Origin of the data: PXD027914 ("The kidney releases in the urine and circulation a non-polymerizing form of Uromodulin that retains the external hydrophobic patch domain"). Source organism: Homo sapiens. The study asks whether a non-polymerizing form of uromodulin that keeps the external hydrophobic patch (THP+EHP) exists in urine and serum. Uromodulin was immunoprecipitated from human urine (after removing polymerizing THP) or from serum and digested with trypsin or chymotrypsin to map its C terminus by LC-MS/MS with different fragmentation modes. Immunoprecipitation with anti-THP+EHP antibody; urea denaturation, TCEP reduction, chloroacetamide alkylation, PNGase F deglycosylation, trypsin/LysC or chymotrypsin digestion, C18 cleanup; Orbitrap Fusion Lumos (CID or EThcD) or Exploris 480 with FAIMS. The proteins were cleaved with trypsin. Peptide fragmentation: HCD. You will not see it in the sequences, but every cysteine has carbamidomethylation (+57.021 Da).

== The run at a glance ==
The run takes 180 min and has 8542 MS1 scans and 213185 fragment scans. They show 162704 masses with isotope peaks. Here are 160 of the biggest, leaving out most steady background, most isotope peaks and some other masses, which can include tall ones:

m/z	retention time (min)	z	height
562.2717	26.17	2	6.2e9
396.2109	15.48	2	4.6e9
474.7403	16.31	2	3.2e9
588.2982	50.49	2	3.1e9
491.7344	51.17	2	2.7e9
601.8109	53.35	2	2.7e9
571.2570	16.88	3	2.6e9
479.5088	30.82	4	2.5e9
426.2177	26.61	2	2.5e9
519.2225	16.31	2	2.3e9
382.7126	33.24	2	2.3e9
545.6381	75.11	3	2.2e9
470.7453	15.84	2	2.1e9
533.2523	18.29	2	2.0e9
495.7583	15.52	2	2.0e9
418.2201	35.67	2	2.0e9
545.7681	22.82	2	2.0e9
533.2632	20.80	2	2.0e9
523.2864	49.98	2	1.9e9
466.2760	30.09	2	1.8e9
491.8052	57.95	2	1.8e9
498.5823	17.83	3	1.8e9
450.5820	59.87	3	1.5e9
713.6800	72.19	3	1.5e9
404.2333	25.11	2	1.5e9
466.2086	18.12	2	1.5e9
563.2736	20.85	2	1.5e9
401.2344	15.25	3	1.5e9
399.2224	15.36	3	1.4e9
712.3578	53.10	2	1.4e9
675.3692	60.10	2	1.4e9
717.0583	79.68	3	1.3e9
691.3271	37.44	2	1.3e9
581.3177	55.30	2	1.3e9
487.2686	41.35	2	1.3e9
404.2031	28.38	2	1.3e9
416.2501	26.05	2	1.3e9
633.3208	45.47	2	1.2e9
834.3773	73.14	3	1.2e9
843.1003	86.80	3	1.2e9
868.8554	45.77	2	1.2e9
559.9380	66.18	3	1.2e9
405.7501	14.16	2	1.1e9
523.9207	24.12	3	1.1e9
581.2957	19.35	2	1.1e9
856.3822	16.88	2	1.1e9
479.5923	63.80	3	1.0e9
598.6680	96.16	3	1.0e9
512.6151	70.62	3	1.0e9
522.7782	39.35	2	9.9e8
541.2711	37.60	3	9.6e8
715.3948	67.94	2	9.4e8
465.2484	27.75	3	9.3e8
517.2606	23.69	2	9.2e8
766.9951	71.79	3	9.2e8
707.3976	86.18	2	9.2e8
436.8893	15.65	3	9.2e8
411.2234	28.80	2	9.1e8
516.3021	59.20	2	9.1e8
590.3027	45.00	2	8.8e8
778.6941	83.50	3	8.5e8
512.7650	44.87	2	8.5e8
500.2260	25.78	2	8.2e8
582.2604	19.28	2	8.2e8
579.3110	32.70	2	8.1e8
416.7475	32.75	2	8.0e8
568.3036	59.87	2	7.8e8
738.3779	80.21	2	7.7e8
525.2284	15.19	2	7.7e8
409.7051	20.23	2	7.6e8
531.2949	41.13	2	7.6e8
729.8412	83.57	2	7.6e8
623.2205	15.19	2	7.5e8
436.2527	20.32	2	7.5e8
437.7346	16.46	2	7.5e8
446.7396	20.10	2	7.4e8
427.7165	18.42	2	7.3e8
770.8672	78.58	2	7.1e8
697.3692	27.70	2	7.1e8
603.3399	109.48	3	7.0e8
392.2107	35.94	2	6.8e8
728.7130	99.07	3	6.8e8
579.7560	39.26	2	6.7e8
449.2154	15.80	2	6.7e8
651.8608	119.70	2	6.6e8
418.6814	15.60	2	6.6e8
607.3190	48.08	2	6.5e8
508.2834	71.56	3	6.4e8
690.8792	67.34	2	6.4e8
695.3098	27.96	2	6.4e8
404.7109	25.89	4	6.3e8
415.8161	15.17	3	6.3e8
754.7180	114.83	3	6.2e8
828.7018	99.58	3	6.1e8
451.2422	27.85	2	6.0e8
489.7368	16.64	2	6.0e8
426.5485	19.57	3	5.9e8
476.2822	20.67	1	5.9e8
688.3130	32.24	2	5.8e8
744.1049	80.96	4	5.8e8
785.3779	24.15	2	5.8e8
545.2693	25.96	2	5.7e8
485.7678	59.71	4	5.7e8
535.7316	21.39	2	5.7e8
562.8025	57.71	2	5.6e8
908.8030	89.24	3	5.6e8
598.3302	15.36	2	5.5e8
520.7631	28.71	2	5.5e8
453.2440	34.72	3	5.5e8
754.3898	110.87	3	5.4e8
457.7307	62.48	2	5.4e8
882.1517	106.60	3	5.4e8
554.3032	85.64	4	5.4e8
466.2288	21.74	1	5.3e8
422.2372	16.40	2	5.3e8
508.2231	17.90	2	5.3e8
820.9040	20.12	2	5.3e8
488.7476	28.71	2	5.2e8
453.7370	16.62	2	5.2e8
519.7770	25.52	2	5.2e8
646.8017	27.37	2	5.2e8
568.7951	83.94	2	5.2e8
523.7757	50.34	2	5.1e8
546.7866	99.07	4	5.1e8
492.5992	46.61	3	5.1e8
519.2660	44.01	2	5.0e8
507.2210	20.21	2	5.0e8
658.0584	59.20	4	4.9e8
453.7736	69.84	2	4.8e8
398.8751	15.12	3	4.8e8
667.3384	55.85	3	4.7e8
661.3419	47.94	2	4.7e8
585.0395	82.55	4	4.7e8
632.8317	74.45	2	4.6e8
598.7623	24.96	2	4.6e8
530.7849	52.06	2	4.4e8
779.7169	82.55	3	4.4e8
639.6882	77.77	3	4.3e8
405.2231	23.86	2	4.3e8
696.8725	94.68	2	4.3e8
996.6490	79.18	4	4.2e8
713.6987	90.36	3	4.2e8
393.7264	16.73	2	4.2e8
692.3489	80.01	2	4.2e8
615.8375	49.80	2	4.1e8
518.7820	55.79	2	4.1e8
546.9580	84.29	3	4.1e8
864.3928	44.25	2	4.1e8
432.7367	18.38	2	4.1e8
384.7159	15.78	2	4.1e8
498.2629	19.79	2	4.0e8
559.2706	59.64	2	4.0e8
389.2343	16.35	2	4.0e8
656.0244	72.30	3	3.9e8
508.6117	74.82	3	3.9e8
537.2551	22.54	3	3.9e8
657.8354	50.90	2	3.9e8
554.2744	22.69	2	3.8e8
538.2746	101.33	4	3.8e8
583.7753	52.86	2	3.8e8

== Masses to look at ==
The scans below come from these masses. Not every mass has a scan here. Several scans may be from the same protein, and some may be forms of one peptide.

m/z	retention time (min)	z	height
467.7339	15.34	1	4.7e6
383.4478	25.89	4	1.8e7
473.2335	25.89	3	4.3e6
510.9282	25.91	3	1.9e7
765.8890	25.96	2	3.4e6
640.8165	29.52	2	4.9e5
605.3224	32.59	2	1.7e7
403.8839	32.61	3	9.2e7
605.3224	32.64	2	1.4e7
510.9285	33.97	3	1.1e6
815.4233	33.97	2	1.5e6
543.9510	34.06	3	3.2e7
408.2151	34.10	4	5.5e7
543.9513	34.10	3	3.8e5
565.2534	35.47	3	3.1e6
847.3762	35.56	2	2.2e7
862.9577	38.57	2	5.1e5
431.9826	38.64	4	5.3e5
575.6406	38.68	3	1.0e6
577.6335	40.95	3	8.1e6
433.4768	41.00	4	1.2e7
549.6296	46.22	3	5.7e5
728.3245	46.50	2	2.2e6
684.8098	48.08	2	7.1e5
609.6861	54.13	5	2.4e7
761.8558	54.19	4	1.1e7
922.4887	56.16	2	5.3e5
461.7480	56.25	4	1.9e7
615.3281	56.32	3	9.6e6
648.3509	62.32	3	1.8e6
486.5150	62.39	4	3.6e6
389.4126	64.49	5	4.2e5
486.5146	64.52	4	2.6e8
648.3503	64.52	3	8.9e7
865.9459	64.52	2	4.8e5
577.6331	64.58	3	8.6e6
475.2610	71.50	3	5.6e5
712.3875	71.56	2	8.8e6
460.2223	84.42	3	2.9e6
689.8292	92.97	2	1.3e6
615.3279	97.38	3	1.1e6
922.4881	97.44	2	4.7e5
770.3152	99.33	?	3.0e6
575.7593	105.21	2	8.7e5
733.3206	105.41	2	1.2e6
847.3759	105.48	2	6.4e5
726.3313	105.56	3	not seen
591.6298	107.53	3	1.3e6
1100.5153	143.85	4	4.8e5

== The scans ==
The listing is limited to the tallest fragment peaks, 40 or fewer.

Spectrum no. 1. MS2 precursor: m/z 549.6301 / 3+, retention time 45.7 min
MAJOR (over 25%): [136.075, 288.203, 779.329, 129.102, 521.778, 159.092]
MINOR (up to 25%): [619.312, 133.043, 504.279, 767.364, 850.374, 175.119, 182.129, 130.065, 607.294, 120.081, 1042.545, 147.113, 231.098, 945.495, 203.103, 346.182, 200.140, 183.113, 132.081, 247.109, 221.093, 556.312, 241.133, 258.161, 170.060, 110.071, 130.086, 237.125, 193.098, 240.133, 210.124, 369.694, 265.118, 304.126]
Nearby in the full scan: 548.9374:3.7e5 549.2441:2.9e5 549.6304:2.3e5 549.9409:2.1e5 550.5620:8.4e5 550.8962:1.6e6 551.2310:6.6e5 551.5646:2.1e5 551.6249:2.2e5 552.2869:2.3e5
Assigned peaks: 147.113: y1, 945.495: y8, 1042.545: y9, 521.778: b9(2+), 129.102: y1-18, 130.086: y1-17, 210.124: b2-18, 200.140: a2, 136.075: immonium Y
Possible sequences: {"QVYTLPPSRDELTK": "85%"}

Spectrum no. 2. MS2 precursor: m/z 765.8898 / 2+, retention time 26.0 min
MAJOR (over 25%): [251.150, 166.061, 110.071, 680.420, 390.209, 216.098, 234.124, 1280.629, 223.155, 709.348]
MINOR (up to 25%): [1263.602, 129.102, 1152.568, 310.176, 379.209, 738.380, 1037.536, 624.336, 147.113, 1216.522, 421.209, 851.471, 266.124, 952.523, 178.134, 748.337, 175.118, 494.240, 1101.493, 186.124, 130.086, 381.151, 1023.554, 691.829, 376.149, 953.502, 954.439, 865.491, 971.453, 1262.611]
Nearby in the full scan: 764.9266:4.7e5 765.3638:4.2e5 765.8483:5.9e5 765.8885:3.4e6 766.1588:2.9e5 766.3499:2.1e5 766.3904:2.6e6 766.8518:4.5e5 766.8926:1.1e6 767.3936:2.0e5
Assigned peaks: 147.113: y1, 310.176: y2, 624.336: y5, 738.380: y6, 851.471: y7, 1037.536: y8, 1152.568: y9, 1280.629: y10, 709.348: y11(2+), 251.150: b2, 379.209: b3, 494.240: b4, 129.102: y1-18, 130.086: y1-17, 421.209: y3-18, 1262.611: y10-18, 1263.602: y10-17, 223.155: a2, 186.124: internal GK, 266.124: internal HQ, 381.151: internal HQD, 110.071: immonium H
Possible sequences: {"LHQDWLNGKEYK": "99%"}

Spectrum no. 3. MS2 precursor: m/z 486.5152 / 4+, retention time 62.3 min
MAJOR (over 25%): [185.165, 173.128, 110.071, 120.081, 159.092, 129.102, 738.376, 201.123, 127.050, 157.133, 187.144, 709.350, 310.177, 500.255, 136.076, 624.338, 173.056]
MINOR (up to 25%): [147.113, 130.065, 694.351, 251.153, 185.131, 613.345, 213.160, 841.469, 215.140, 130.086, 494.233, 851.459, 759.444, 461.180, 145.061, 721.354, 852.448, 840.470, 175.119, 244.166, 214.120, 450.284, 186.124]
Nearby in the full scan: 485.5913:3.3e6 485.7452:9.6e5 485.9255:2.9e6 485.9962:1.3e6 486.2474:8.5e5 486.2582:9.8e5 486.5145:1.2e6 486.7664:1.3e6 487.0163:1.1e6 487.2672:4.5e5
Against scan 2, this peptide measures about 412.27 Da heavier. Shared peaks include scan 2's y1, y2, y5, y6, y7 and y11(2+).
Assigned peaks: 147.113: y1, 310.177: y2, 624.338: y5, 738.376: y6, 851.459: y7, 709.350: y11(2+), 213.160: b2, 129.102: y1-18, 130.086: y1-17, 721.354: y6-17, 185.165: a2, 173.128: internal TV-28, 186.124: internal GK, 187.144: internal LT-28, 201.123: internal TV, 215.140: internal LT, 251.153: internal LH, 494.233: internal LHQD, 110.071: immonium H, 136.076: immonium Y, 159.092: immonium W
Possible sequences: {"VLTVLHQDWLNGKEYK": "90%"}

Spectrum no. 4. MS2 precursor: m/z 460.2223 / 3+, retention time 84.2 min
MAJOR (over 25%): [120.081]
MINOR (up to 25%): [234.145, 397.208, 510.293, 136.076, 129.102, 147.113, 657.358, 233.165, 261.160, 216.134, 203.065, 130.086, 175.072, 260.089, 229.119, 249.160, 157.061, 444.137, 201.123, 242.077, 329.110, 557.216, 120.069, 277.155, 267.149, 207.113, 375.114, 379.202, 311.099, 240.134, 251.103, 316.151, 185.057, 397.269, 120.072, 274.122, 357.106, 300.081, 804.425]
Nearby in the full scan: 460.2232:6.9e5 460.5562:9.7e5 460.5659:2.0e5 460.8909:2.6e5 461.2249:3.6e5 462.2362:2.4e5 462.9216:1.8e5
Assigned peaks: 147.113: y1, 234.145: y2, 397.208: y3, 510.293: y4, 657.358: y5, 804.425: y6, 229.119: b2, 316.151: b3, 129.102: y1-18, 130.086: y1-17, 216.134: y2-18, 379.202: y3-18, 557.216: b6-18, 201.123: a2, 175.072: internal DS-28, 185.057: internal DS-18, 203.065: internal DS, 233.165: internal FL-28, 242.077: internal SDG-18, 249.160: internal LY-28, 251.103: internal YS, 260.089: internal SDG, 261.160: internal FL, 277.155: internal LY, 375.114: internal DSDG, 120.081: immonium F, 136.076: immonium Y
Possible sequences: {"LDSDGSFFLYSK": "99%"}

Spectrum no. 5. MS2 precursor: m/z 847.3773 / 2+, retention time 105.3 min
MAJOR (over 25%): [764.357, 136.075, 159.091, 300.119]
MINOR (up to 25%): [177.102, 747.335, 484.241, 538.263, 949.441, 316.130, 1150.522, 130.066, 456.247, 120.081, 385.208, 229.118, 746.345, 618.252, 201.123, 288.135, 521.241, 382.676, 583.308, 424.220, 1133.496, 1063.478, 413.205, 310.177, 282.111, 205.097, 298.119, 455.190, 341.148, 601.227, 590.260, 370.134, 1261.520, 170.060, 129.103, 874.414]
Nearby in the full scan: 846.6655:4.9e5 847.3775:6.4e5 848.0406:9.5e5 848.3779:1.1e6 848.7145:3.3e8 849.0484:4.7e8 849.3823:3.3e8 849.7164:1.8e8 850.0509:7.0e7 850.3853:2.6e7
Assigned peaks: 310.177: y2, 424.220: y3, 538.263: y4, 764.357: y6, 949.441: y8, 1063.478: y9, 1150.522: y10, 229.118: b2, 129.103: y1-18, 521.241: y4-17, 746.345: y6-18, 747.335: y6-17, 874.414: y7-18, 1133.496: y10-17, 201.123: a2, 288.135: internal EW-28, 298.119: internal EW-18, 316.130: internal EW, 341.148: internal PEN, 455.190: internal PENN, 618.252: internal PENNY, 136.075: immonium Y, 159.091: immonium W
Possible sequences: {"VEWESNGQPENNYK": "99%"}

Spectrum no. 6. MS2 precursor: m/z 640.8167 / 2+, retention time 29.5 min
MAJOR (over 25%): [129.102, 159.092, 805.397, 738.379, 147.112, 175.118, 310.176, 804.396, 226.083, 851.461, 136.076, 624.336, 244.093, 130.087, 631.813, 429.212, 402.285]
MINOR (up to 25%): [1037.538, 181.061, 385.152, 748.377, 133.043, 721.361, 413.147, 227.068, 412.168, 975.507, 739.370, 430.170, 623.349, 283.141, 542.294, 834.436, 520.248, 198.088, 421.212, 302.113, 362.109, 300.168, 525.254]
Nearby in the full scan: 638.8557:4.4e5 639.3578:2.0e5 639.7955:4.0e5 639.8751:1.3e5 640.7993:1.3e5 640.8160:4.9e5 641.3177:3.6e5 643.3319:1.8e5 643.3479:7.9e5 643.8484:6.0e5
Compared with scan 2, the neutral mass is about 250.15 Da lighter. Shared peaks include scan 2's y1, y2, y5, y6, y7 and y8. Moved by the same mass: scan 2's b4 to 244.093 (b2 here).
Assigned peaks: 147.112: y1, 310.176: y2, 624.336: y5, 738.379: y6, 851.461: y7, 1037.538: y8, 244.093: b2, 430.170: b3, 129.102: y1-18, 130.087: y1-17, 421.212: y3-18, 834.436: y7-17, 226.083: b2-18, 227.068: b2-17, 413.147: b3-17, 631.813: precursor-18(2+), 300.168: internal WL, 302.113: internal DW, 136.076: immonium Y, 159.092: immonium W
Possible sequences: {"QDWLNGKEYK": "99%"}

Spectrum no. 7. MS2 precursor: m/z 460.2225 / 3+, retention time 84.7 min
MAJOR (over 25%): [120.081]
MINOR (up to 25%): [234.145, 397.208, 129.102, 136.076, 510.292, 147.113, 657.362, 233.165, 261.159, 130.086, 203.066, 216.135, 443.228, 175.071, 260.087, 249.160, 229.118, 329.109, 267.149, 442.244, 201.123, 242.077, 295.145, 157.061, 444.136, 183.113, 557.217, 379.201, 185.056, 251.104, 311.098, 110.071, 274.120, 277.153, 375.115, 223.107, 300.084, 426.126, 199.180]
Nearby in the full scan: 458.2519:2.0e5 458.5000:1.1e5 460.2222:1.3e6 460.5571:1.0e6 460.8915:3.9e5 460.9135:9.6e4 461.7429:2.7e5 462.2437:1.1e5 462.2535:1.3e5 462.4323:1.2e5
The same precursor as scan 4. Recurring here: that scan's b2, y1, y2, y3, y4 and y5.
Assigned peaks: 147.113: y1, 234.145: y2, 397.208: y3, 510.292: y4, 657.362: y5, 229.118: b2, 129.102: y1-18, 130.086: y1-17, 216.135: y2-18, 379.201: y3-18, 557.217: b6-18, 201.123: a2, 175.071: internal DS-28, 185.056: internal DS-18, 203.066: internal DS, 223.107: internal YS-28, 233.165: internal FL-28, 242.077: internal SDG-18, 249.160: internal LY-28, 251.104: internal YS, 260.087: internal SDG, 261.159: internal FL, 267.149: internal FF-28, 277.153: internal LY, 295.145: internal FF, 375.115: internal DSDG, 120.081: immonium F, 136.076: immonium Y
Possible sequences: {"LDSDGSFFLYSK": "99%"}

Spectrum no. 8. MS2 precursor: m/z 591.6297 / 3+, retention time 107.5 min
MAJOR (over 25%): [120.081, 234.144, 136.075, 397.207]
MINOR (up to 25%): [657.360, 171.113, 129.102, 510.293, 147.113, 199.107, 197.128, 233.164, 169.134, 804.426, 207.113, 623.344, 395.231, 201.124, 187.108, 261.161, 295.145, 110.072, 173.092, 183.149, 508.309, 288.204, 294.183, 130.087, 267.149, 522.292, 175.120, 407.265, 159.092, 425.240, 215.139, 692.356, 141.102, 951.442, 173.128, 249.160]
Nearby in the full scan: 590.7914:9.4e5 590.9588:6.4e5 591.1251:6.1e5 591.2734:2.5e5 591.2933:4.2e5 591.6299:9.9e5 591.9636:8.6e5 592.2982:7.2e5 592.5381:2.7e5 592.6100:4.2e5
Compared with scan 7, the neutral mass is about 394.22 Da heavier. Shared peaks include that scan's y1, y2, y3, y4 and y5. Shifted by that mass: that scan's b2 to 623.344 (b6 here).
Assigned peaks: 147.113: y1, 234.144: y2, 397.207: y3, 510.293: y4, 657.360: y5, 804.426: y6, 199.107: b2, 395.231: b4, 508.309: b5, 623.344: b6, 129.102: y1-18, 130.087: y1-17, 692.356: b7-18, 951.442: b10-18, 171.113: a2, 169.134: internal PV-28, 197.128: internal PV, 233.164: internal FL-28, 261.161: internal FL, 267.149: internal FF-28, 294.183: internal PPV, 295.145: internal FF, 407.265: internal PPVL, 425.240: internal PVLD, 522.292: internal PPVLD, 120.081: immonium F, 136.075: immonium Y
Possible sequences: {"TPPVLDSDGSFFLYSK": "99%"}

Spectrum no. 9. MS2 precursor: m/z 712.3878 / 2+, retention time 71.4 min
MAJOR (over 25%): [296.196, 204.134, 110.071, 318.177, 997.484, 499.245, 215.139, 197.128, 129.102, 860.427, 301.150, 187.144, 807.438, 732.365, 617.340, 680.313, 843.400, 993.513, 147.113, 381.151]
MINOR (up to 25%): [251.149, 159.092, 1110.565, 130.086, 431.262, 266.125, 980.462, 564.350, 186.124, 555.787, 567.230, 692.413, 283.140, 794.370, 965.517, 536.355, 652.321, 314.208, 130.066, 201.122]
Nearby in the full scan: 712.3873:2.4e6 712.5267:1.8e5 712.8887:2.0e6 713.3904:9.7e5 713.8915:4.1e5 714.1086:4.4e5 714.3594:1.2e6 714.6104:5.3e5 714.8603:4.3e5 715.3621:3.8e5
Assigned peaks: 147.113: y1, 204.134: y2, 318.177: y3, 431.262: y4, 617.340: y5, 732.365: y6, 860.427: y7, 997.484: y8, 499.245: y8(2+), 1110.565: y9, 555.787: y9(2+), 215.139: b2, 314.208: b3, 564.350: b5, 692.413: b6, 807.438: b7, 993.513: b8, 129.102: y1-18, 130.086: y1-17, 186.124: y2-18, 301.150: y3-17, 843.400: y7-17, 980.462: y8-17, 197.128: b2-18, 296.196: b3-18, 187.144: a2, 536.355: a5, 965.517: a8, 201.122: internal TV, 251.149: internal LH, 266.125: internal HQ, 381.151: internal HQD, 567.230: internal HQDW, 110.071: immonium H, 159.092: immonium W
Possible sequences: {"LTVLHQDWLNGK": "99%"}

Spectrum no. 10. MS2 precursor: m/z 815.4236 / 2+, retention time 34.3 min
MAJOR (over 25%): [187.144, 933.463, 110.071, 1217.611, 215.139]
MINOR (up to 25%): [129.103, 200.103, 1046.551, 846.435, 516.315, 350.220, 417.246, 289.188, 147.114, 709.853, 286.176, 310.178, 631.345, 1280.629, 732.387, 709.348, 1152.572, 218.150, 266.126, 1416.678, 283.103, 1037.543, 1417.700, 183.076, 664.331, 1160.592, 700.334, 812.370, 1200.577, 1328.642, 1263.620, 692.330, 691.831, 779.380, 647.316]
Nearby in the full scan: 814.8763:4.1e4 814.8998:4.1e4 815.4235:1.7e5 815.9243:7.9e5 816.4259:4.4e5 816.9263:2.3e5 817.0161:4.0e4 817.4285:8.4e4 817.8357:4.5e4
Against scan 2, this peptide measures about 99.07 Da heavier. The peaks in common include that scan's y1, y2, y8, y9, y10 and y11(2+). Moved by the same mass: scan 2's b2 to 350.220 (b3 here).
Assigned peaks: 147.114: y1, 310.178: y2, 1037.543: y8, 1152.572: y9, 1280.629: y10, 1417.700: y11, 709.348: y11(2+), 350.220: b3, 779.380: b6, 129.103: y1-18, 1263.620: y10-17, 110.071: immonium H, 709.853: y11(2+) 13C
Possible sequences: {"VLHQDWLNGKEYK": "99%"}

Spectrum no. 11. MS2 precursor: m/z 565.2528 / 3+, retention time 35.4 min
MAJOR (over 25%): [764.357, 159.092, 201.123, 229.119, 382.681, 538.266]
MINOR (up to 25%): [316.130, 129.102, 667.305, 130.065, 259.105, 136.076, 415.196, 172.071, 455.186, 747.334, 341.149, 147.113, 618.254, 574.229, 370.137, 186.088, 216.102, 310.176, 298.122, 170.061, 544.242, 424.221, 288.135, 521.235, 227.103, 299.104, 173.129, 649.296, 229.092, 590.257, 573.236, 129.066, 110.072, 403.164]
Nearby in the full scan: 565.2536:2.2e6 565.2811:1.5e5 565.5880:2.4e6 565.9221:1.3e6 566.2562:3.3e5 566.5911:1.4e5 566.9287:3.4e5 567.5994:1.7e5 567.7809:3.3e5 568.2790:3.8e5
The same neutral mass as scan 5, at another charge, but 70 min earlier. Shared peaks include scan 5's b2, y2, y3, y4 and y6.
Assigned peaks: 147.113: y1, 310.176: y2, 424.221: y3, 538.266: y4, 667.305: y5, 764.357: y6, 382.681: y6(2+), 229.119: b2, 415.196: b3, 544.242: b4, 129.102: y1-18, 521.235: y4-17, 649.296: y5-18, 747.334: y6-17, 201.123: a2, 172.071: internal NG, 186.088: internal GQ, 227.103: internal PE, 229.092: internal NN, 259.105: internal SNG, 288.135: internal EW-28, 298.122: internal EW-18, 316.130: internal EW, 341.149: internal PEN, 403.164: internal WES, 455.186: internal PENN, 618.254: internal PENNY, 136.076: immonium Y, 159.092: immonium W
Possible sequences: {"VEWESNGQPENNYK": "99%"}

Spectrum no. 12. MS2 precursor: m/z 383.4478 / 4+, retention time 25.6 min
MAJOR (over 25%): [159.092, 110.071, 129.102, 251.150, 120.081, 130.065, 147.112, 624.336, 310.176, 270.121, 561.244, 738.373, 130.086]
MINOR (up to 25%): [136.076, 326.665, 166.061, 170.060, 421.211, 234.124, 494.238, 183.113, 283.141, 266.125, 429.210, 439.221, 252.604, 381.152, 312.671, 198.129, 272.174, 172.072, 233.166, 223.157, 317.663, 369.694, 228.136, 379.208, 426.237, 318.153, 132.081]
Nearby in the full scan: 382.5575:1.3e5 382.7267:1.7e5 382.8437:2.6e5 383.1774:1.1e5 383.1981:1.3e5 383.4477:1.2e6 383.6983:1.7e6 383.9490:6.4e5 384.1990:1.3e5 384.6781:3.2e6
The same neutral mass as scan 2, at another charge and at about the same time. Recurring here: that scan's b2, b3, b4, y1, y2, y5 and y6.
Assigned peaks: 147.112: y1, 310.176: y2, 439.221: y3, 624.336: y5, 312.671: y5(2+), 738.373: y6, 369.694: y6(2+), 426.237: y7(2+), 251.150: b2, 379.208: b3, 494.238: b4, 129.102: y1-18, 130.086: y1-17, 421.211: y3-18, 223.157: a2, 172.072: internal NG, 228.136: internal LN, 266.125: internal HQ, 381.152: internal HQD, 429.210: internal NGKE, 110.071: immonium H, 136.076: immonium Y, 159.092: immonium W
Possible sequences: {"LHQDWLNGKEYK": "99%"}

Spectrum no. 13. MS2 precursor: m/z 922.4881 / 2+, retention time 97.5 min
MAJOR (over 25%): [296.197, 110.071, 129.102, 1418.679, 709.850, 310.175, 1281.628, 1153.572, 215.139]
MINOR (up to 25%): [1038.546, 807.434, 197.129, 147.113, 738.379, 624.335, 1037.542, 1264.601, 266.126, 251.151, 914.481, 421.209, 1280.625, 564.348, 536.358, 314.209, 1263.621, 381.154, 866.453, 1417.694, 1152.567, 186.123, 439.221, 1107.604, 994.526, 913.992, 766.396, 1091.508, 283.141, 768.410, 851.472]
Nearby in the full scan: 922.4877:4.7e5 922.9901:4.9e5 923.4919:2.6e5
Compared with scan 3, this peptide measures about 99.07 Da lighter. The peaks in common include that scan's y1, y2, y5, y6 and y7.
Assigned peaks: 147.113: y1, 310.175: y2, 439.221: y3, 624.335: y5, 738.379: y6, 851.472: y7, 1037.542: y8, 1152.567: y9, 1280.625: y10, 1417.694: y11, 215.139: b2, 314.209: b3, 564.348: b5, 807.434: b7, 129.102: y1-18, 421.209: y3-18, 197.129: b2-18, 296.197: b3-18, 536.358: a5, 186.123: internal GK, 251.151: internal LH, 266.126: internal HQ, 381.154: internal HQD, 110.071: immonium H, 1038.546: y8 13C
Possible sequences: {"LTVLHQDWLNGKEYK": "99%"}

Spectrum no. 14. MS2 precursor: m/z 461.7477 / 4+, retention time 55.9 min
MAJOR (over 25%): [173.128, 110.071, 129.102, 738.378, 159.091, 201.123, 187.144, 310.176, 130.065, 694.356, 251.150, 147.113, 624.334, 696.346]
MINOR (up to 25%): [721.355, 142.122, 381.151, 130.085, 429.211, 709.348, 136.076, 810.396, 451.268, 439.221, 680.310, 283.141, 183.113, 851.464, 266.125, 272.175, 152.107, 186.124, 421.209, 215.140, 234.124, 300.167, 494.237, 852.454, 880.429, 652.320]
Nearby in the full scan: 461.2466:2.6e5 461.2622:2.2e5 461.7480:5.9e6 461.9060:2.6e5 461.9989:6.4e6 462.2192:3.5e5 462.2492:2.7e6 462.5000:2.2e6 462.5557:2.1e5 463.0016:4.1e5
Same neutral mass as scan 13, at another charge, but 42 min earlier. Recurring here: that scan's b2, y1, y2, y3, y5, y6 and y7.
Assigned peaks: 147.113: y1, 310.176: y2, 439.221: y3, 624.334: y5, 738.378: y6, 851.464: y7, 709.348: y11(2+), 215.140: b2, 129.102: y1-18, 130.085: y1-17, 421.209: y3-18, 721.355: y6-17, 187.144: a2, 173.128: internal TV-28, 183.113: internal TV-18, 186.124: internal GK, 201.123: internal TV, 251.150: internal LH, 266.125: internal HQ, 300.167: internal NGK, 381.151: internal HQD, 429.211: internal NGKE, 451.268: internal TVLH, 494.237: internal LHQD, 110.071: immonium H, 136.076: immonium Y, 159.091: immonium W
Possible sequences: {"LTVLHQDWLNGKEYK": "99%"}

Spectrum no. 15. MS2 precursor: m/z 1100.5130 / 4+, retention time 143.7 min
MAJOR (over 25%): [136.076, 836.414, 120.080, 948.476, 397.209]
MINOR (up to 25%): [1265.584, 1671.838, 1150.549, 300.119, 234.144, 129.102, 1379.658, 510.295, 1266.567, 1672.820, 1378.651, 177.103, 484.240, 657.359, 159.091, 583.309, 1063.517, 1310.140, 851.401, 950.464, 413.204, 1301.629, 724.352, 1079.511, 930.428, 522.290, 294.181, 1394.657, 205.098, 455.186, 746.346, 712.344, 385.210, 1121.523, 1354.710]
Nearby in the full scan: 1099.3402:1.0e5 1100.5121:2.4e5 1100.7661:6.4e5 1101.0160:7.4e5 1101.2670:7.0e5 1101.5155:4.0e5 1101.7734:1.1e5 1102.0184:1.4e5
Against scan 8, this peptide measures about 2626.16 Da heavier. The peaks in common include scan 8's y2, y3, y4 and y5.
Assigned peaks: 234.144: y2, 397.209: y3, 510.295: y4, 657.359: y5, 948.476: y8, 1063.517: y9, 1150.549: y10, 1378.651: y12, 1671.838: y15, 836.414: y15(2+), 1310.140: y23(2+), 205.098: b2, 851.401: b8, 950.464: b9, 1079.511: b10, 1265.584: b11, 129.102: y1-18, 1301.629: y23-17(2+), 177.103: a2, 294.181: internal PPV, 300.119: internal PSD, 413.204: internal PSDI, 455.186: internal PENN, 484.240: internal PSDIA, 583.309: internal PSDIAV, 746.346: internal PENNYK, 120.080: immonium F, 136.076: immonium Y, 159.091: immonium W, 1379.658: y12 13C
Possible sequences: {"GFYPSDIAVEWESNGQPENNYKTTPPVLDSDGSFFLYSK": "90%"}

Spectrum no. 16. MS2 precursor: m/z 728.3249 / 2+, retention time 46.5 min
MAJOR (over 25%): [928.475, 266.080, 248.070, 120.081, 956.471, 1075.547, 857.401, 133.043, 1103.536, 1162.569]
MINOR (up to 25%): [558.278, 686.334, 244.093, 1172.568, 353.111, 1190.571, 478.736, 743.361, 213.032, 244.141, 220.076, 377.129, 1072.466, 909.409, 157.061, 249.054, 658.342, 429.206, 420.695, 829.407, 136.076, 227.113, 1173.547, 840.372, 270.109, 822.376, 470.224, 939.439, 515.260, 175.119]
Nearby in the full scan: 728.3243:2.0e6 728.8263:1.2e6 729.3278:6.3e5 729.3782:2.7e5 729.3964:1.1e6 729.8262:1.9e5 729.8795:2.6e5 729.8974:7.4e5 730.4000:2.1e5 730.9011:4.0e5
Assigned peaks: 266.080: y2, 353.111: y3, 244.141: b2, 558.278: b4, 686.334: b5, 743.361: b6, 857.401: b7, 429.206: b7(2+), 956.471: b8, 478.736: b8(2+), 1103.536: b9, 1190.571: b10, 248.070: y2-18, 227.113: b2-17, 840.372: b7-17, 420.695: b7-17(2+), 939.439: b8-17, 470.224: b8-17(2+), 1172.568: b10-18, 1173.547: b10-17, 658.342: a5, 829.407: a7, 928.475: a8, 1075.547: a9, 1162.569: a10, 120.081: immonium F, 133.043: immonium C(cam)
Possible sequences: {"SRWQQGNVFSCS": "99%"}

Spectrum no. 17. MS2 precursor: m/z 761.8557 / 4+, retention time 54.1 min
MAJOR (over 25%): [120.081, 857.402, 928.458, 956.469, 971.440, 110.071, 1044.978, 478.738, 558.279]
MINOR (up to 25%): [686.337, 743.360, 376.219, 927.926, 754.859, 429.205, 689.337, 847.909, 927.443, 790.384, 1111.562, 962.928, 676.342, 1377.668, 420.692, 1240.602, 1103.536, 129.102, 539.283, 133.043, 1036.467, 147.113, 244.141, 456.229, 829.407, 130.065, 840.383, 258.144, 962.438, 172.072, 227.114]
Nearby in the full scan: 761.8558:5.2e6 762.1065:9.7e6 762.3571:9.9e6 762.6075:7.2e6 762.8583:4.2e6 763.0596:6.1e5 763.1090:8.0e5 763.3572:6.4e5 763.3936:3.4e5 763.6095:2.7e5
Against scan 16, the neutral mass is about 1588.76 Da heavier. Recurring here: that scan's b4, b5, b6, b7, b7(2+), b8, b8(2+) and b9.
Assigned peaks: 147.113: y1, 376.219: y3, 539.283: y4, 676.342: y5, 790.384: y6, 927.443: y7, 1111.562: y9, 1240.602: y10, 1377.668: y11, 689.337: y11(2+), 754.859: y12(2+), 847.909: y14(2+), 927.926: y15(2+), 971.440: y16(2+), 1044.978: y17(2+), 244.141: b2, 558.279: b4, 686.337: b5, 743.360: b6, 857.402: b7, 429.205: b7(2+), 956.469: b8, 478.738: b8(2+), 1103.536: b9, 129.102: y1-18, 258.144: y2-17, 962.438: y16-18(2+), 962.928: y16-17(2+), 1036.467: y17-17(2+), 227.114: b2-17, 840.383: b7-17, 420.692: b7-17(2+), 829.407: a7, 172.072: internal GN, 110.071: immonium H, 120.081: immonium F, 133.043: immonium C(cam)
Possible sequences: {"SRWQQGNVFSCSVMHEALHNHYTQK": "99%"}

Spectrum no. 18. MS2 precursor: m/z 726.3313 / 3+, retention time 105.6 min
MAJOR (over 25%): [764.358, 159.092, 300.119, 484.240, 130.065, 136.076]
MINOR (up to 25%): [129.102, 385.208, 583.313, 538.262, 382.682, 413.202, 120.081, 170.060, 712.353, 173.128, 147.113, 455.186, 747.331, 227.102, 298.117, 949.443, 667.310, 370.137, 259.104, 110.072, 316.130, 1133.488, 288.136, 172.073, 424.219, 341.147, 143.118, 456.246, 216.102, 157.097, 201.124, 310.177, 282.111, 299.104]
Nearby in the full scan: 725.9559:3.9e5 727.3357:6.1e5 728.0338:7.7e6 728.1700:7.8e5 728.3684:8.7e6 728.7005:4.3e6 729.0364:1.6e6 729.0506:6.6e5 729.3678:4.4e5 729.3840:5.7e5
Compared with scan 5, the neutral mass is about 483.23 Da heavier. The peaks in common include scan 5's y2, y3, y4, y6 and y8. Shifted by that mass: that scan's b2 to 712.353 (b7 here).
Assigned peaks: 147.113: y1, 310.177: y2, 424.219: y3, 538.262: y4, 667.310: y5, 764.358: y6, 382.682: y6(2+), 949.443: y8, 300.119: b3, 413.202: b4, 484.240: b5, 583.313: b6, 712.353: b7, 129.102: y1-18, 747.331: y6-17, 1133.488: y10-17, 282.111: b3-18, 157.097: a2, 385.208: a4, 456.246: a5, 172.073: internal NG, 227.102: internal PE, 259.104: internal SNG, 288.136: internal EW-28, 298.117: internal EW-18, 316.130: internal EW, 341.147: internal PEN, 455.186: internal PENN, 136.076: immonium Y, 159.092: immonium W
Possible sequences: {"PSDIAVEWESNGQPENNYK": "99%"}

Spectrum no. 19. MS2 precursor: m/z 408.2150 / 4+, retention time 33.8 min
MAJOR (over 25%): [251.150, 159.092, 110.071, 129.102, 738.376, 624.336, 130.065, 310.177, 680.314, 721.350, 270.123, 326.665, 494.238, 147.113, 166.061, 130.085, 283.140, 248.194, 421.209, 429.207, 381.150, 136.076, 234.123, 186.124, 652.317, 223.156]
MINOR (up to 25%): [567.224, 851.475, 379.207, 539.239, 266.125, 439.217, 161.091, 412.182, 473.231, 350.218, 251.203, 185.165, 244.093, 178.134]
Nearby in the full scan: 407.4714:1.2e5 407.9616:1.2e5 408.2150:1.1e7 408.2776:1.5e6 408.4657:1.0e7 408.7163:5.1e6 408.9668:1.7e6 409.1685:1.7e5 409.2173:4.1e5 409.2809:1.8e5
Same neutral mass as scan 10, in a different charge state. Shared peaks include that scan's b3, y1 and y2.
Assigned peaks: 147.113: y1, 310.177: y2, 439.217: y3, 624.336: y5, 738.376: y6, 473.231: y11(3+), 350.218: b3, 129.102: y1-18, 130.085: y1-17, 421.209: y3-18, 721.350: y6-17, 652.317: b11-17(2+), 185.165: a2, 186.124: internal GK, 223.156: internal LH-28, 244.093: internal QD, 251.150: internal LH, 266.125: internal HQ, 379.207: internal LHQ, 381.150: internal HQD, 429.207: internal NGKE, 494.238: internal LHQD, 110.071: immonium H, 136.076: immonium Y, 159.092: immonium W
Possible sequences: {"VLHQDWLNGKEYK": "99%"}

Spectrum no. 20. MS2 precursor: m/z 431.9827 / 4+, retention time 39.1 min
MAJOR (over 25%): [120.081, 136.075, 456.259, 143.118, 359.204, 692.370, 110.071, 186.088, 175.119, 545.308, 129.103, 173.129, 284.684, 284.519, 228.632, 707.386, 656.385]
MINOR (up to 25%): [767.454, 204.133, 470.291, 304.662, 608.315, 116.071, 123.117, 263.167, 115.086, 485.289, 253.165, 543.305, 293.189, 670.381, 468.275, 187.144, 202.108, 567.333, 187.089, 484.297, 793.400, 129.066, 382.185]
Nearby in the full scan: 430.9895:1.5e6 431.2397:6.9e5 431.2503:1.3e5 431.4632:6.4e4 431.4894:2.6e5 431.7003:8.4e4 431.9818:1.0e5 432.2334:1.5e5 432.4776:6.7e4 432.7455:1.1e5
Assigned peaks: 175.119: y1, 359.204: y3, 456.259: y4, 228.632: y4(2+), 186.088: b2, 793.400: b7, 608.315: internal PREPQ, 707.386: internal PREPQV, 136.075: immonium Y
Possible sequences: {"GQPREPQVYTLPPSR": "90%"}

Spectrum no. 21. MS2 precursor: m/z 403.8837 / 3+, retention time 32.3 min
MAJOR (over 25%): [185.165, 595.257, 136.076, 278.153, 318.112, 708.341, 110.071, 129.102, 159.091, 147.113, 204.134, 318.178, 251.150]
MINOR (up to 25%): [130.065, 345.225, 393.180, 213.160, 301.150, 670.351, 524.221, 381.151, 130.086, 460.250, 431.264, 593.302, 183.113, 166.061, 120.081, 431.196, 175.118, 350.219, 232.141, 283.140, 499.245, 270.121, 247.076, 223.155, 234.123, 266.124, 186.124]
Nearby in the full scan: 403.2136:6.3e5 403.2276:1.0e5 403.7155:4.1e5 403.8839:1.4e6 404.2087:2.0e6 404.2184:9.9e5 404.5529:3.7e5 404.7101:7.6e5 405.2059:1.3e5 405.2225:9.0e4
Compared with scan 9, the neutral mass is about 214.13 Da lighter. Recurring here: scan 9's y1, y2, y3, y4 and y8(2+). Moved by the same mass: scan 9's b5 to 350.219 (b3 here), b7 to 593.302 (b5 here).
Assigned peaks: 147.113: y1, 204.134: y2, 318.178: y3, 431.264: y4, 499.245: y8(2+), 213.160: b2, 350.219: b3, 593.302: b5, 129.102: y1-18, 130.086: y1-17, 186.124: y2-18, 301.150: y3-17, 185.165: a2, 381.151: internal HQD, 110.071: immonium H, 159.091: immonium W
Possible sequences: {"VLHQDWLNGK": "99%"}

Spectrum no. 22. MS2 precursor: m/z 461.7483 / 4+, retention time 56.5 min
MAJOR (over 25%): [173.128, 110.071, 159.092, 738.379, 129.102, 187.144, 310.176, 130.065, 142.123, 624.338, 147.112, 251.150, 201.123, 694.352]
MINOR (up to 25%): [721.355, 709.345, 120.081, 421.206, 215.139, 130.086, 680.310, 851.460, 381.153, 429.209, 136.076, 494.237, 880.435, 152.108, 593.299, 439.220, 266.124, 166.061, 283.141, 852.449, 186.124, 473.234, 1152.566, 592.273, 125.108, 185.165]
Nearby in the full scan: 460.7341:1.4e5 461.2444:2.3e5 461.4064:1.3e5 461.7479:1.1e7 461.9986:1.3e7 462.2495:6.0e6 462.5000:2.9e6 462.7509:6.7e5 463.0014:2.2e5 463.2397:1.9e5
The same precursor as scan 14. Shared peaks include scan 14's b2, y1, y2, y3, y5, y6, y7 and y11(2+).
Assigned peaks: 147.112: y1, 310.176: y2, 439.220: y3, 624.338: y5, 738.379: y6, 851.460: y7, 1152.566: y9, 709.345: y11(2+), 473.234: y11(3+), 215.139: b2, 129.102: y1-18, 130.086: y1-17, 421.206: y3-18, 721.355: y6-17, 187.144: a2, 173.128: internal TV-28, 186.124: internal GK, 201.123: internal TV, 251.150: internal LH, 266.124: internal HQ, 381.153: internal HQD, 429.209: internal NGKE, 494.237: internal LHQD, 110.071: immonium H, 136.076: immonium Y, 159.092: immonium W
Possible sequences: {"LTVLHQDWLNGKEYK": "99%"}

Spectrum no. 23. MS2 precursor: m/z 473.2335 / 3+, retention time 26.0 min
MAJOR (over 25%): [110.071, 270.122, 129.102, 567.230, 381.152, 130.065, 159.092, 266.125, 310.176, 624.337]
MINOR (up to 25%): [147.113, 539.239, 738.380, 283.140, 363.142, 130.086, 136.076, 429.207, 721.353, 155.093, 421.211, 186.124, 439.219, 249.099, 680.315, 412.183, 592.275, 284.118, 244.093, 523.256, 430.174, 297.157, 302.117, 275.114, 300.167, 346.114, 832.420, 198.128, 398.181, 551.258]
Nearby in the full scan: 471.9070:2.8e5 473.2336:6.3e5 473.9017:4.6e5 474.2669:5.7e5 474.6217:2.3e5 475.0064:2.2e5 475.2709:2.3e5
Against scan 12, this peptide measures about 113.08 Da lighter. The two peak together, so the shorter may have broken off the longer in the ion source. Recurring here: that scan's y1, y2, y3, y5 and y6. Moved by the same mass: scan 12's b3 to 266.125 (b2 here), b4 to 381.152 (b3 here).
Assigned peaks: 147.113: y1, 310.176: y2, 439.219: y3, 624.337: y5, 738.380: y6, 266.125: b2, 381.152: b3, 567.230: b4, 284.118: b4(2+), 680.315: b5, 129.102: y1-18, 130.086: y1-17, 421.211: y3-18, 721.353: y6-17, 249.099: b2-17, 363.142: b3-18, 275.114: b4-18(2+), 539.239: a4, 186.124: internal GK, 244.093: internal QD, 300.167: internal NGK, 429.207: internal NGKE, 430.174: internal QDW, 110.071: immonium H, 136.076: immonium Y, 159.092: immonium W
Possible sequences: {"HQDWLNGKEYK": "99%"}

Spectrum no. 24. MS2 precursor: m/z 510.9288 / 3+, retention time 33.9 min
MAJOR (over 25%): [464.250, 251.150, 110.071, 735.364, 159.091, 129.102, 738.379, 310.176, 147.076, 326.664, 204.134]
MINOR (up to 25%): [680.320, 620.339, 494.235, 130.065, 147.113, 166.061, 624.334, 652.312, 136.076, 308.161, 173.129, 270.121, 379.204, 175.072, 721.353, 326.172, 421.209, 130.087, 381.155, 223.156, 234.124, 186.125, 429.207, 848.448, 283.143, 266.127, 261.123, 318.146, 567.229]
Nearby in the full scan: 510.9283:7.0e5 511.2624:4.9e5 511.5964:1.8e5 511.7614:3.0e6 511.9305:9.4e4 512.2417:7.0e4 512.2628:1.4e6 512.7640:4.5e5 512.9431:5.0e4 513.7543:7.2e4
Same neutral mass as scan 2, in a different charge state, but 8 min later. Shared peaks include scan 2's b2, b3, b4, y1, y2, y5 and y6.
Assigned peaks: 147.113: y1, 310.176: y2, 624.334: y5, 738.379: y6, 251.150: b2, 379.204: b3, 494.235: b4, 680.320: b5, 129.102: y1-18, 130.087: y1-17, 147.076: y2-17(2+), 421.209: y3-18, 721.353: y6-17, 223.156: a2, 186.125: internal GK, 266.127: internal HQ, 429.207: internal NGKE, 567.229: internal HQDW, 110.071: immonium H, 136.076: immonium Y, 159.091: immonium W
Possible sequences: {"LHQDWLNGKEYK": "99%"}

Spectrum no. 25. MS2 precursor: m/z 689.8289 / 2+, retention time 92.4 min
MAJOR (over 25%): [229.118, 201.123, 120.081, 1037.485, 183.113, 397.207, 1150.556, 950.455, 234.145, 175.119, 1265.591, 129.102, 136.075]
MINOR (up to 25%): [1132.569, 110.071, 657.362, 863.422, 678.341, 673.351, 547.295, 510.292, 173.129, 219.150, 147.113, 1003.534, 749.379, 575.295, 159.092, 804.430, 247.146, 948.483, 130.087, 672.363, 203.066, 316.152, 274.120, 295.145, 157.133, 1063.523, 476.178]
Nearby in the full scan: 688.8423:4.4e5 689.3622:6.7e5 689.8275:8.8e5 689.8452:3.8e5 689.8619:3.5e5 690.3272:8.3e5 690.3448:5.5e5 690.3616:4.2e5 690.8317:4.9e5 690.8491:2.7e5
Same neutral mass as scan 4, in a different charge state, but 8 min later. Recurring here: that scan's b2, b3, y1, y2, y3, y4, y5 and y6.
Assigned peaks: 147.113: y1, 234.145: y2, 397.207: y3, 510.292: y4, 657.362: y5, 804.430: y6, 948.483: y8, 229.118: b2, 316.152: b3, 129.102: y1-18, 130.087: y1-17, 201.123: a2, 203.066: internal DS, 295.145: internal FF, 120.081: immonium F, 136.075: immonium Y
Possible sequences: {"LDSDGSFFLYSK": "99%"}

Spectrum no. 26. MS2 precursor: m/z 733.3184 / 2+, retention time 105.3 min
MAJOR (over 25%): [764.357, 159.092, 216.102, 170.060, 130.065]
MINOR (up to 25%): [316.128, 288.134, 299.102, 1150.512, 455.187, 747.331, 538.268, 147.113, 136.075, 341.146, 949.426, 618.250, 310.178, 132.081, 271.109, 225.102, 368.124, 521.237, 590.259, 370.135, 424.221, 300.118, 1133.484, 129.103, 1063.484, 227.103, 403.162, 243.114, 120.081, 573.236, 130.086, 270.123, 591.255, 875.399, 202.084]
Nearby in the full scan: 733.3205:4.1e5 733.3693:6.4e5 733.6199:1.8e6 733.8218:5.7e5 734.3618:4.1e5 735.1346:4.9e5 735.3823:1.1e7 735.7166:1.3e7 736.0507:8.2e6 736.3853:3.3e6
Relative to scan 11, this peptide measures about 228.11 Da lighter. Shared peaks include that scan's y1, y2, y3, y4 and y6. Shifted by that mass: that scan's b4 to 316.128 (b2 here).
Assigned peaks: 147.113: y1, 310.178: y2, 424.221: y3, 538.268: y4, 764.357: y6, 949.426: y8, 1063.484: y9, 1150.512: y10, 316.128: b2, 403.162: b3, 129.103: y1-18, 130.086: y1-17, 521.237: y4-17, 747.331: y6-17, 875.399: y7-17, 1133.484: y10-17, 288.134: a2, 202.084: internal SN, 227.103: internal PE, 341.146: internal PEN, 455.187: internal PENN, 618.250: internal PENNY, 136.075: immonium Y, 159.092: immonium W
Possible sequences: {"WESNGQPENNYK": "99%"}

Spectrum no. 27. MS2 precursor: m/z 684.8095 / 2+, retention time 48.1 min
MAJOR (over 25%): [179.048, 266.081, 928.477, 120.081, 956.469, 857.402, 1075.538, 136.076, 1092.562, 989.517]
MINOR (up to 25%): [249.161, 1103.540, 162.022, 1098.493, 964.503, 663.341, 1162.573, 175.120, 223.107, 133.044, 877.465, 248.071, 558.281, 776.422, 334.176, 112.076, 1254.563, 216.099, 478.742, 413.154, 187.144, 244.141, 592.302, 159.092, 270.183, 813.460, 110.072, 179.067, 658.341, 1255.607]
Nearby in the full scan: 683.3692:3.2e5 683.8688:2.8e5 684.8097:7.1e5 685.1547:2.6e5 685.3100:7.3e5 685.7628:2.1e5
Against scan 16, this peptide measures about 87.03 Da lighter. Shared peaks include that scan's b2, b4, b7, b8, b8(2+) and b9. Moved by the same mass: scan 16's y2 to 179.048 (y1 here), y3 to 266.081 (y2 here).
Assigned peaks: 179.048: y1, 266.081: y2, 413.154: y3, 244.141: b2, 558.281: b4, 857.402: b7, 956.469: b8, 478.742: b8(2+), 1103.540: b9, 248.071: y2-18, 928.477: a8, 1075.538: a9, 334.176: internal VFS, 120.081: immonium F, 133.044: immonium C(cam), 159.092: immonium W
Possible sequences: {"SRWQQGNVFSC": "99%"}

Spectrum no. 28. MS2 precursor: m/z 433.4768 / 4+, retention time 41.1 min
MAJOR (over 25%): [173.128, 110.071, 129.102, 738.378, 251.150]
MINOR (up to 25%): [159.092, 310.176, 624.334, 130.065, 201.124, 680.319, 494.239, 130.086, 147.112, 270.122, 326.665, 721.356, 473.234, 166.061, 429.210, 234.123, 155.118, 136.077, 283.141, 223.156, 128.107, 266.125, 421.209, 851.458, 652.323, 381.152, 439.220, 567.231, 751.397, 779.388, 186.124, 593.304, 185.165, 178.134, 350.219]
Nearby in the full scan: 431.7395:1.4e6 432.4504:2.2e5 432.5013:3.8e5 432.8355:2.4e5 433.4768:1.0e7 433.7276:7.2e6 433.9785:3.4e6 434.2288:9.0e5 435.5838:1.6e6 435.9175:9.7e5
Relative to scan 19, the neutral mass is about 101.05 Da heavier. The peaks in common include that scan's y1, y2, y3, y5, y6 and y11(3+).
Assigned peaks: 147.112: y1, 310.176: y2, 439.220: y3, 624.334: y5, 738.378: y6, 851.458: y7, 473.234: y11(3+), 201.124: b2, 129.102: y1-18, 130.086: y1-17, 421.209: y3-18, 721.356: y6-17, 173.128: a2, 186.124: internal GK, 223.156: internal LH-28, 251.150: internal LH, 266.125: internal HQ, 350.219: internal VLH, 381.152: internal HQD, 429.210: internal NGKE, 567.231: internal HQDW, 110.071: immonium H, 136.077: immonium Y, 159.092: immonium W
Possible sequences: {"TVLHQDWLNGKEYK": "99%"}

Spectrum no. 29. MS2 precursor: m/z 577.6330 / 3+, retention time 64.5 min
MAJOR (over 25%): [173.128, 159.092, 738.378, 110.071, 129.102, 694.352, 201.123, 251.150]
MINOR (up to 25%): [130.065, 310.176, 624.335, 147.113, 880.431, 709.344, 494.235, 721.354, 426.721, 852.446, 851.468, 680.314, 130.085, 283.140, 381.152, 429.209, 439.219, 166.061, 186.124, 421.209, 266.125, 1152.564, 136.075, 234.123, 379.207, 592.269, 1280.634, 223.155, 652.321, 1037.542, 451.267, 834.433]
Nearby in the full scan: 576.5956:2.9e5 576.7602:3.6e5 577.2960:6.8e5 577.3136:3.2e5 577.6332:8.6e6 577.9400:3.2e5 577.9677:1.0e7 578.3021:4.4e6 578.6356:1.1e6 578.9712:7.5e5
The same neutral mass as scan 28, at another charge, but 23 min later. Recurring here: that scan's b2, y1, y2, y3, y5, y6 and y7.
Assigned peaks: 147.113: y1, 310.176: y2, 439.219: y3, 624.335: y5, 738.378: y6, 851.468: y7, 1037.542: y8, 1152.564: y9, 1280.634: y10, 709.344: y11(2+), 201.123: b2, 451.267: b4, 694.352: b6, 880.431: b7, 129.102: y1-18, 130.085: y1-17, 421.209: y3-18, 721.354: y6-17, 834.433: y7-17, 173.128: a2, 186.124: internal GK, 223.155: internal LH-28, 251.150: internal LH, 266.125: internal HQ, 379.207: internal LHQ, 381.152: internal HQD, 429.209: internal NGKE, 494.235: internal LHQD, 110.071: immonium H, 136.075: immonium Y, 159.092: immonium W
Possible sequences: {"TVLHQDWLNGKEYK": "99%"}

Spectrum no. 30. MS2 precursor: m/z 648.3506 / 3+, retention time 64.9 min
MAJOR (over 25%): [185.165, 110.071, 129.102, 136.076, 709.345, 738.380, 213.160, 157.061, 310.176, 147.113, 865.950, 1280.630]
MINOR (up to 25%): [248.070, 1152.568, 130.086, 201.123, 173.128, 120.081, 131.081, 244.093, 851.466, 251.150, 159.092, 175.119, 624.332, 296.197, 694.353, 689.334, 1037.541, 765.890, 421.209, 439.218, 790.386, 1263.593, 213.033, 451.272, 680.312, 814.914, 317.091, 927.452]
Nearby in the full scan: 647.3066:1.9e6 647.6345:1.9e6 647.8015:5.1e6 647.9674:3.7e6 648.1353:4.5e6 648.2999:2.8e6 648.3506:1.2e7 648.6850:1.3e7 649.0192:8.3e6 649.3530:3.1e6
The same neutral mass as scan 3, in a different charge state, but 3 min later. The peaks in common include that scan's b2, y1, y2, y5, y6, y7 and y11(2+).
Assigned peaks: 147.113: y1, 310.176: y2, 439.218: y3, 624.332: y5, 738.380: y6, 851.466: y7, 1037.541: y8, 1152.568: y9, 1280.630: y10, 709.345: y11(2+), 765.890: y12(2+), 865.950: y14(2+), 213.160: b2, 129.102: y1-18, 130.086: y1-17, 421.209: y3-18, 1263.593: y10-17, 296.197: b3-18, 185.165: a2, 173.128: internal TV-28, 201.123: internal TV, 244.093: internal QD, 251.150: internal LH, 110.071: immonium H, 136.076: immonium Y, 159.092: immonium W
Possible sequences: {"VLTVLHQDWLNGKEYK": "99%"}

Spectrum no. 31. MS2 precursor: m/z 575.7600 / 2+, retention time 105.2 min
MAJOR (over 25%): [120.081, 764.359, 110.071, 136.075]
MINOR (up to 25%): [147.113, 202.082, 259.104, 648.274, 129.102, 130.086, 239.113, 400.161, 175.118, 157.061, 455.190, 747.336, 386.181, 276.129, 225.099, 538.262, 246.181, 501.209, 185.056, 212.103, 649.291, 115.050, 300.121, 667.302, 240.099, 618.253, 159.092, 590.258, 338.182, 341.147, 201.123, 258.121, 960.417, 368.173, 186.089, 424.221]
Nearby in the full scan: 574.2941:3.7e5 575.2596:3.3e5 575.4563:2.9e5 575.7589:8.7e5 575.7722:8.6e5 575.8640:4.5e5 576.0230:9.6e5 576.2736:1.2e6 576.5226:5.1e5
Against scan 26, this peptide measures about 315.12 Da lighter. The peaks in common include scan 26's y1, y3, y4 and y6.
Assigned peaks: 147.113: y1, 424.221: y3, 538.262: y4, 667.302: y5, 764.359: y6, 202.082: b2, 259.104: b3, 129.102: y1-18, 130.086: y1-17, 649.291: y5-18, 747.336: y6-17, 185.056: b2-17, 341.147: internal PEN, 455.190: internal PENN, 618.253: internal PENNY, 136.075: immonium Y
Possible sequences: {"SNGQPENNYK": "99%"}

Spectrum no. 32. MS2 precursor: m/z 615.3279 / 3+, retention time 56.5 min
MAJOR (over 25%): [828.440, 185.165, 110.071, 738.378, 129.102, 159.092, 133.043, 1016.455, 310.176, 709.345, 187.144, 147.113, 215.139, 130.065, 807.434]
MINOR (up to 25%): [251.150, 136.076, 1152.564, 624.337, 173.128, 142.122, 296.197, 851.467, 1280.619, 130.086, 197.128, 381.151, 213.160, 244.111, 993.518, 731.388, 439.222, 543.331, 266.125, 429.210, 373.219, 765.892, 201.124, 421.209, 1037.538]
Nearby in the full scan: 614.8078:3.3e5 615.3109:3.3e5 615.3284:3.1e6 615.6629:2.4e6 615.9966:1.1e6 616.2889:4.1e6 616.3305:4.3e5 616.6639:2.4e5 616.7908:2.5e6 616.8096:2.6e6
Same neutral mass as scan 14, at another charge. Recurring here: that scan's b2, y1, y2, y3, y5, y6, y7 and y11(2+).
Assigned peaks: 147.113: y1, 310.176: y2, 439.222: y3, 624.337: y5, 738.378: y6, 851.467: y7, 1037.538: y8, 1152.564: y9, 1280.619: y10, 709.345: y11(2+), 765.892: y12(2+), 215.139: b2, 807.434: b7, 993.518: b8, 129.102: y1-18, 130.086: y1-17, 421.209: y3-18, 197.128: b2-18, 296.197: b3-18, 187.144: a2, 173.128: internal TV-28, 185.165: internal VL-28, 201.124: internal TV, 213.160: internal VL, 251.150: internal LH, 266.125: internal HQ, 381.151: internal HQD, 429.210: internal NGKE, 110.071: immonium H, 136.076: immonium Y, 159.092: immonium W
Possible sequences: {"LTVLHQDWLNGKEYK": "99%"}

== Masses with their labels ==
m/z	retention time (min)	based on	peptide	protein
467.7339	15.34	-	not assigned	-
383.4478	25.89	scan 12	LHQDWLNGKEYK	Immunoglobulin gamma-1 heavy chain (P0DOX5) (or a close relative)
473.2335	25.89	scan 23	HQDWLNGKEYK	Immunoglobulin gamma-1 heavy chain (P0DOX5) (or a close relative)
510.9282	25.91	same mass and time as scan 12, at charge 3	LHQDWLNGKEYK	Immunoglobulin gamma-1 heavy chain (P0DOX5) (or a close relative)
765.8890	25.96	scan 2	LHQDWLNGKEYK	Immunoglobulin gamma-1 heavy chain (P0DOX5) (or a close relative)
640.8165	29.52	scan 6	QDWLNGKEYK	Immunoglobulin gamma-1 heavy chain (P0DOX5) (or a close relative)
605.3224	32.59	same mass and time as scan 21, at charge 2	VLHQDWLNGK	Immunoglobulin gamma-1 heavy chain (P0DOX5) (or a close relative)
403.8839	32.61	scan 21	VLHQDWLNGK	Immunoglobulin gamma-1 heavy chain (P0DOX5) (or a close relative)
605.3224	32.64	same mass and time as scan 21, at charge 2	VLHQDWLNGK	Immunoglobulin gamma-1 heavy chain (P0DOX5) (or a close relative)
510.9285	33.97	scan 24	LHQDWLNGKEYK	Immunoglobulin gamma-1 heavy chain (P0DOX5) (or a close relative)
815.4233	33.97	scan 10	VLHQDWLNGKEYK	Immunoglobulin gamma-1 heavy chain (P0DOX5) (or a close relative)
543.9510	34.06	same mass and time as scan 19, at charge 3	VLHQDWLNGKEYK	Immunoglobulin gamma-1 heavy chain (P0DOX5) (or a close relative)
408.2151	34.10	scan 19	VLHQDWLNGKEYK	Immunoglobulin gamma-1 heavy chain (P0DOX5) (or a close relative)
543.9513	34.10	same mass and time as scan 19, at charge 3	VLHQDWLNGKEYK	Immunoglobulin gamma-1 heavy chain (P0DOX5) (or a close relative)
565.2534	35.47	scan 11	VEWESNGQPENNYK	Immunoglobulin gamma-1 heavy chain (P0DOX5) (or a close relative)
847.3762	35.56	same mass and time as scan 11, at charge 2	VEWESNGQPENNYK	Immunoglobulin gamma-1 heavy chain (P0DOX5) (or a close relative)
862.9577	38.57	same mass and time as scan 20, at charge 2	GQPREPQVYTLPPSR	Immunoglobulin gamma-1 heavy chain (P0DOX5) (or a close relative)
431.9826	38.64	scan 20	GQPREPQVYTLPPSR	Immunoglobulin gamma-1 heavy chain (P0DOX5) (or a close relative)
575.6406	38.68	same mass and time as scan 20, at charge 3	GQPREPQVYTLPPSR	Immunoglobulin gamma-1 heavy chain (P0DOX5) (or a close relative)
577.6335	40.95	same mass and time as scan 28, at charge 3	TVLHQDWLNGKEYK	Immunoglobulin gamma-1 heavy chain (P0DOX5) (or a close relative)
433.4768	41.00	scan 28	TVLHQDWLNGKEYK	Immunoglobulin gamma-1 heavy chain (P0DOX5) (or a close relative)
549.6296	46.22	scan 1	QVYTLPPSRDELTK	Immunoglobulin gamma-1 heavy chain (P0DOX5) (or a close relative)
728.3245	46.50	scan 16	SRWQQGNVFSCS	Immunoglobulin gamma-1 heavy chain (P0DOX5) (or a close relative)
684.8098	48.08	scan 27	SRWQQGNVFSC	Immunoglobulin gamma-1 heavy chain (P0DOX5) (or a close relative)
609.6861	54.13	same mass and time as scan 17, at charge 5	SRWQQGNVFSCSVMHEALHNHYTQK	Immunoglobulin gamma-1 heavy chain (P0DOX5) (or a close relative)
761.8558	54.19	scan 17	SRWQQGNVFSCSVMHEALHNHYTQK	Immunoglobulin gamma-1 heavy chain (P0DOX5) (or a close relative)
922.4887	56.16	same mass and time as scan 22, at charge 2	LTVLHQDWLNGKEYK	Immunoglobulin gamma-1 heavy chain (P0DOX5) (or a close relative)
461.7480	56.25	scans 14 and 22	LTVLHQDWLNGKEYK	Immunoglobulin gamma-1 heavy chain (P0DOX5) (or a close relative)
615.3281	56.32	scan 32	LTVLHQDWLNGKEYK	Immunoglobulin gamma-1 heavy chain (P0DOX5) (or a close relative)
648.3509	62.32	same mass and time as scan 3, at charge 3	VLTVLHQDWLNGKEYK	Immunoglobulin gamma-1 heavy chain (P0DOX5) (or a close relative)
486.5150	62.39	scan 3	VLTVLHQDWLNGKEYK	Immunoglobulin gamma-1 heavy chain (P0DOX5) (or a close relative)
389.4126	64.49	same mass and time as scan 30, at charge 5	VLTVLHQDWLNGKEYK	Immunoglobulin gamma-1 heavy chain (P0DOX5) (or a close relative)
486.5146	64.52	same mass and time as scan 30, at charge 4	VLTVLHQDWLNGKEYK	Immunoglobulin gamma-1 heavy chain (P0DOX5) (or a close relative)
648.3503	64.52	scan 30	VLTVLHQDWLNGKEYK	Immunoglobulin gamma-1 heavy chain (P0DOX5) (or a close relative)
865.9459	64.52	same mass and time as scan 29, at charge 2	TVLHQDWLNGKEYK	Immunoglobulin gamma-1 heavy chain (P0DOX5) (or a close relative)
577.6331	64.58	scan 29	TVLHQDWLNGKEYK	Immunoglobulin gamma-1 heavy chain (P0DOX5) (or a close relative)
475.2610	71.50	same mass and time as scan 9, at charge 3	LTVLHQDWLNGK	Immunoglobulin gamma-1 heavy chain (P0DOX5) (or a close relative)
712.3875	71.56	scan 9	LTVLHQDWLNGK	Immunoglobulin gamma-1 heavy chain (P0DOX5) (or a close relative)
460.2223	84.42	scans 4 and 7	LDSDGSFFLYSK	Immunoglobulin gamma-1 heavy chain (P0DOX5) (or a close relative)
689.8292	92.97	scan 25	LDSDGSFFLYSK	Immunoglobulin gamma-1 heavy chain (P0DOX5) (or a close relative)
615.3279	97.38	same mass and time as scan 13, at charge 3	LTVLHQDWLNGKEYK	Immunoglobulin gamma-1 heavy chain (P0DOX5) (or a close relative)
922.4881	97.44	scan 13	LTVLHQDWLNGKEYK	Immunoglobulin gamma-1 heavy chain (P0DOX5) (or a close relative)
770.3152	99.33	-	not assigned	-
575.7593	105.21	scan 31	SNGQPENNYK	Immunoglobulin gamma-1 heavy chain (P0DOX5) (or a close relative)
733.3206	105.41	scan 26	WESNGQPENNYK	Immunoglobulin gamma-1 heavy chain (P0DOX5) (or a close relative)
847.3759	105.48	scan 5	VEWESNGQPENNYK	Immunoglobulin gamma-1 heavy chain (P0DOX5) (or a close relative)
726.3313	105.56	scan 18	PSDIAVEWESNGQPENNYK	Immunoglobulin gamma-1 heavy chain (P0DOX5) (or a close relative)
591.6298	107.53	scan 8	TPPVLDSDGSFFLYSK	Immunoglobulin gamma-1 heavy chain (P0DOX5) (or a close relative)
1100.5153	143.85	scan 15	GFYPSDIAVEWESNGQPENNYKTTPPVLDSDGSFFLYSK	Immunoglobulin gamma-1 heavy chain (P0DOX5) (or a close relative)

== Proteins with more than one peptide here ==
- Scans 1, 2, 3, 4, 5, 6, 7, 8, 9, 10, 11, 12, 13, 14, 15, 16, 17, 18, 19, 20, 21, 22, 23, 24, 25, 26, 27, 28, 29, 30, 31 and 32: 21 peptides of Immunoglobulin gamma-1 heavy chain (P0DOX5). These scans cover residues 307-322, 343-362, 373-411 and 417-441 of its 449 residues. Each could also come from a close relative.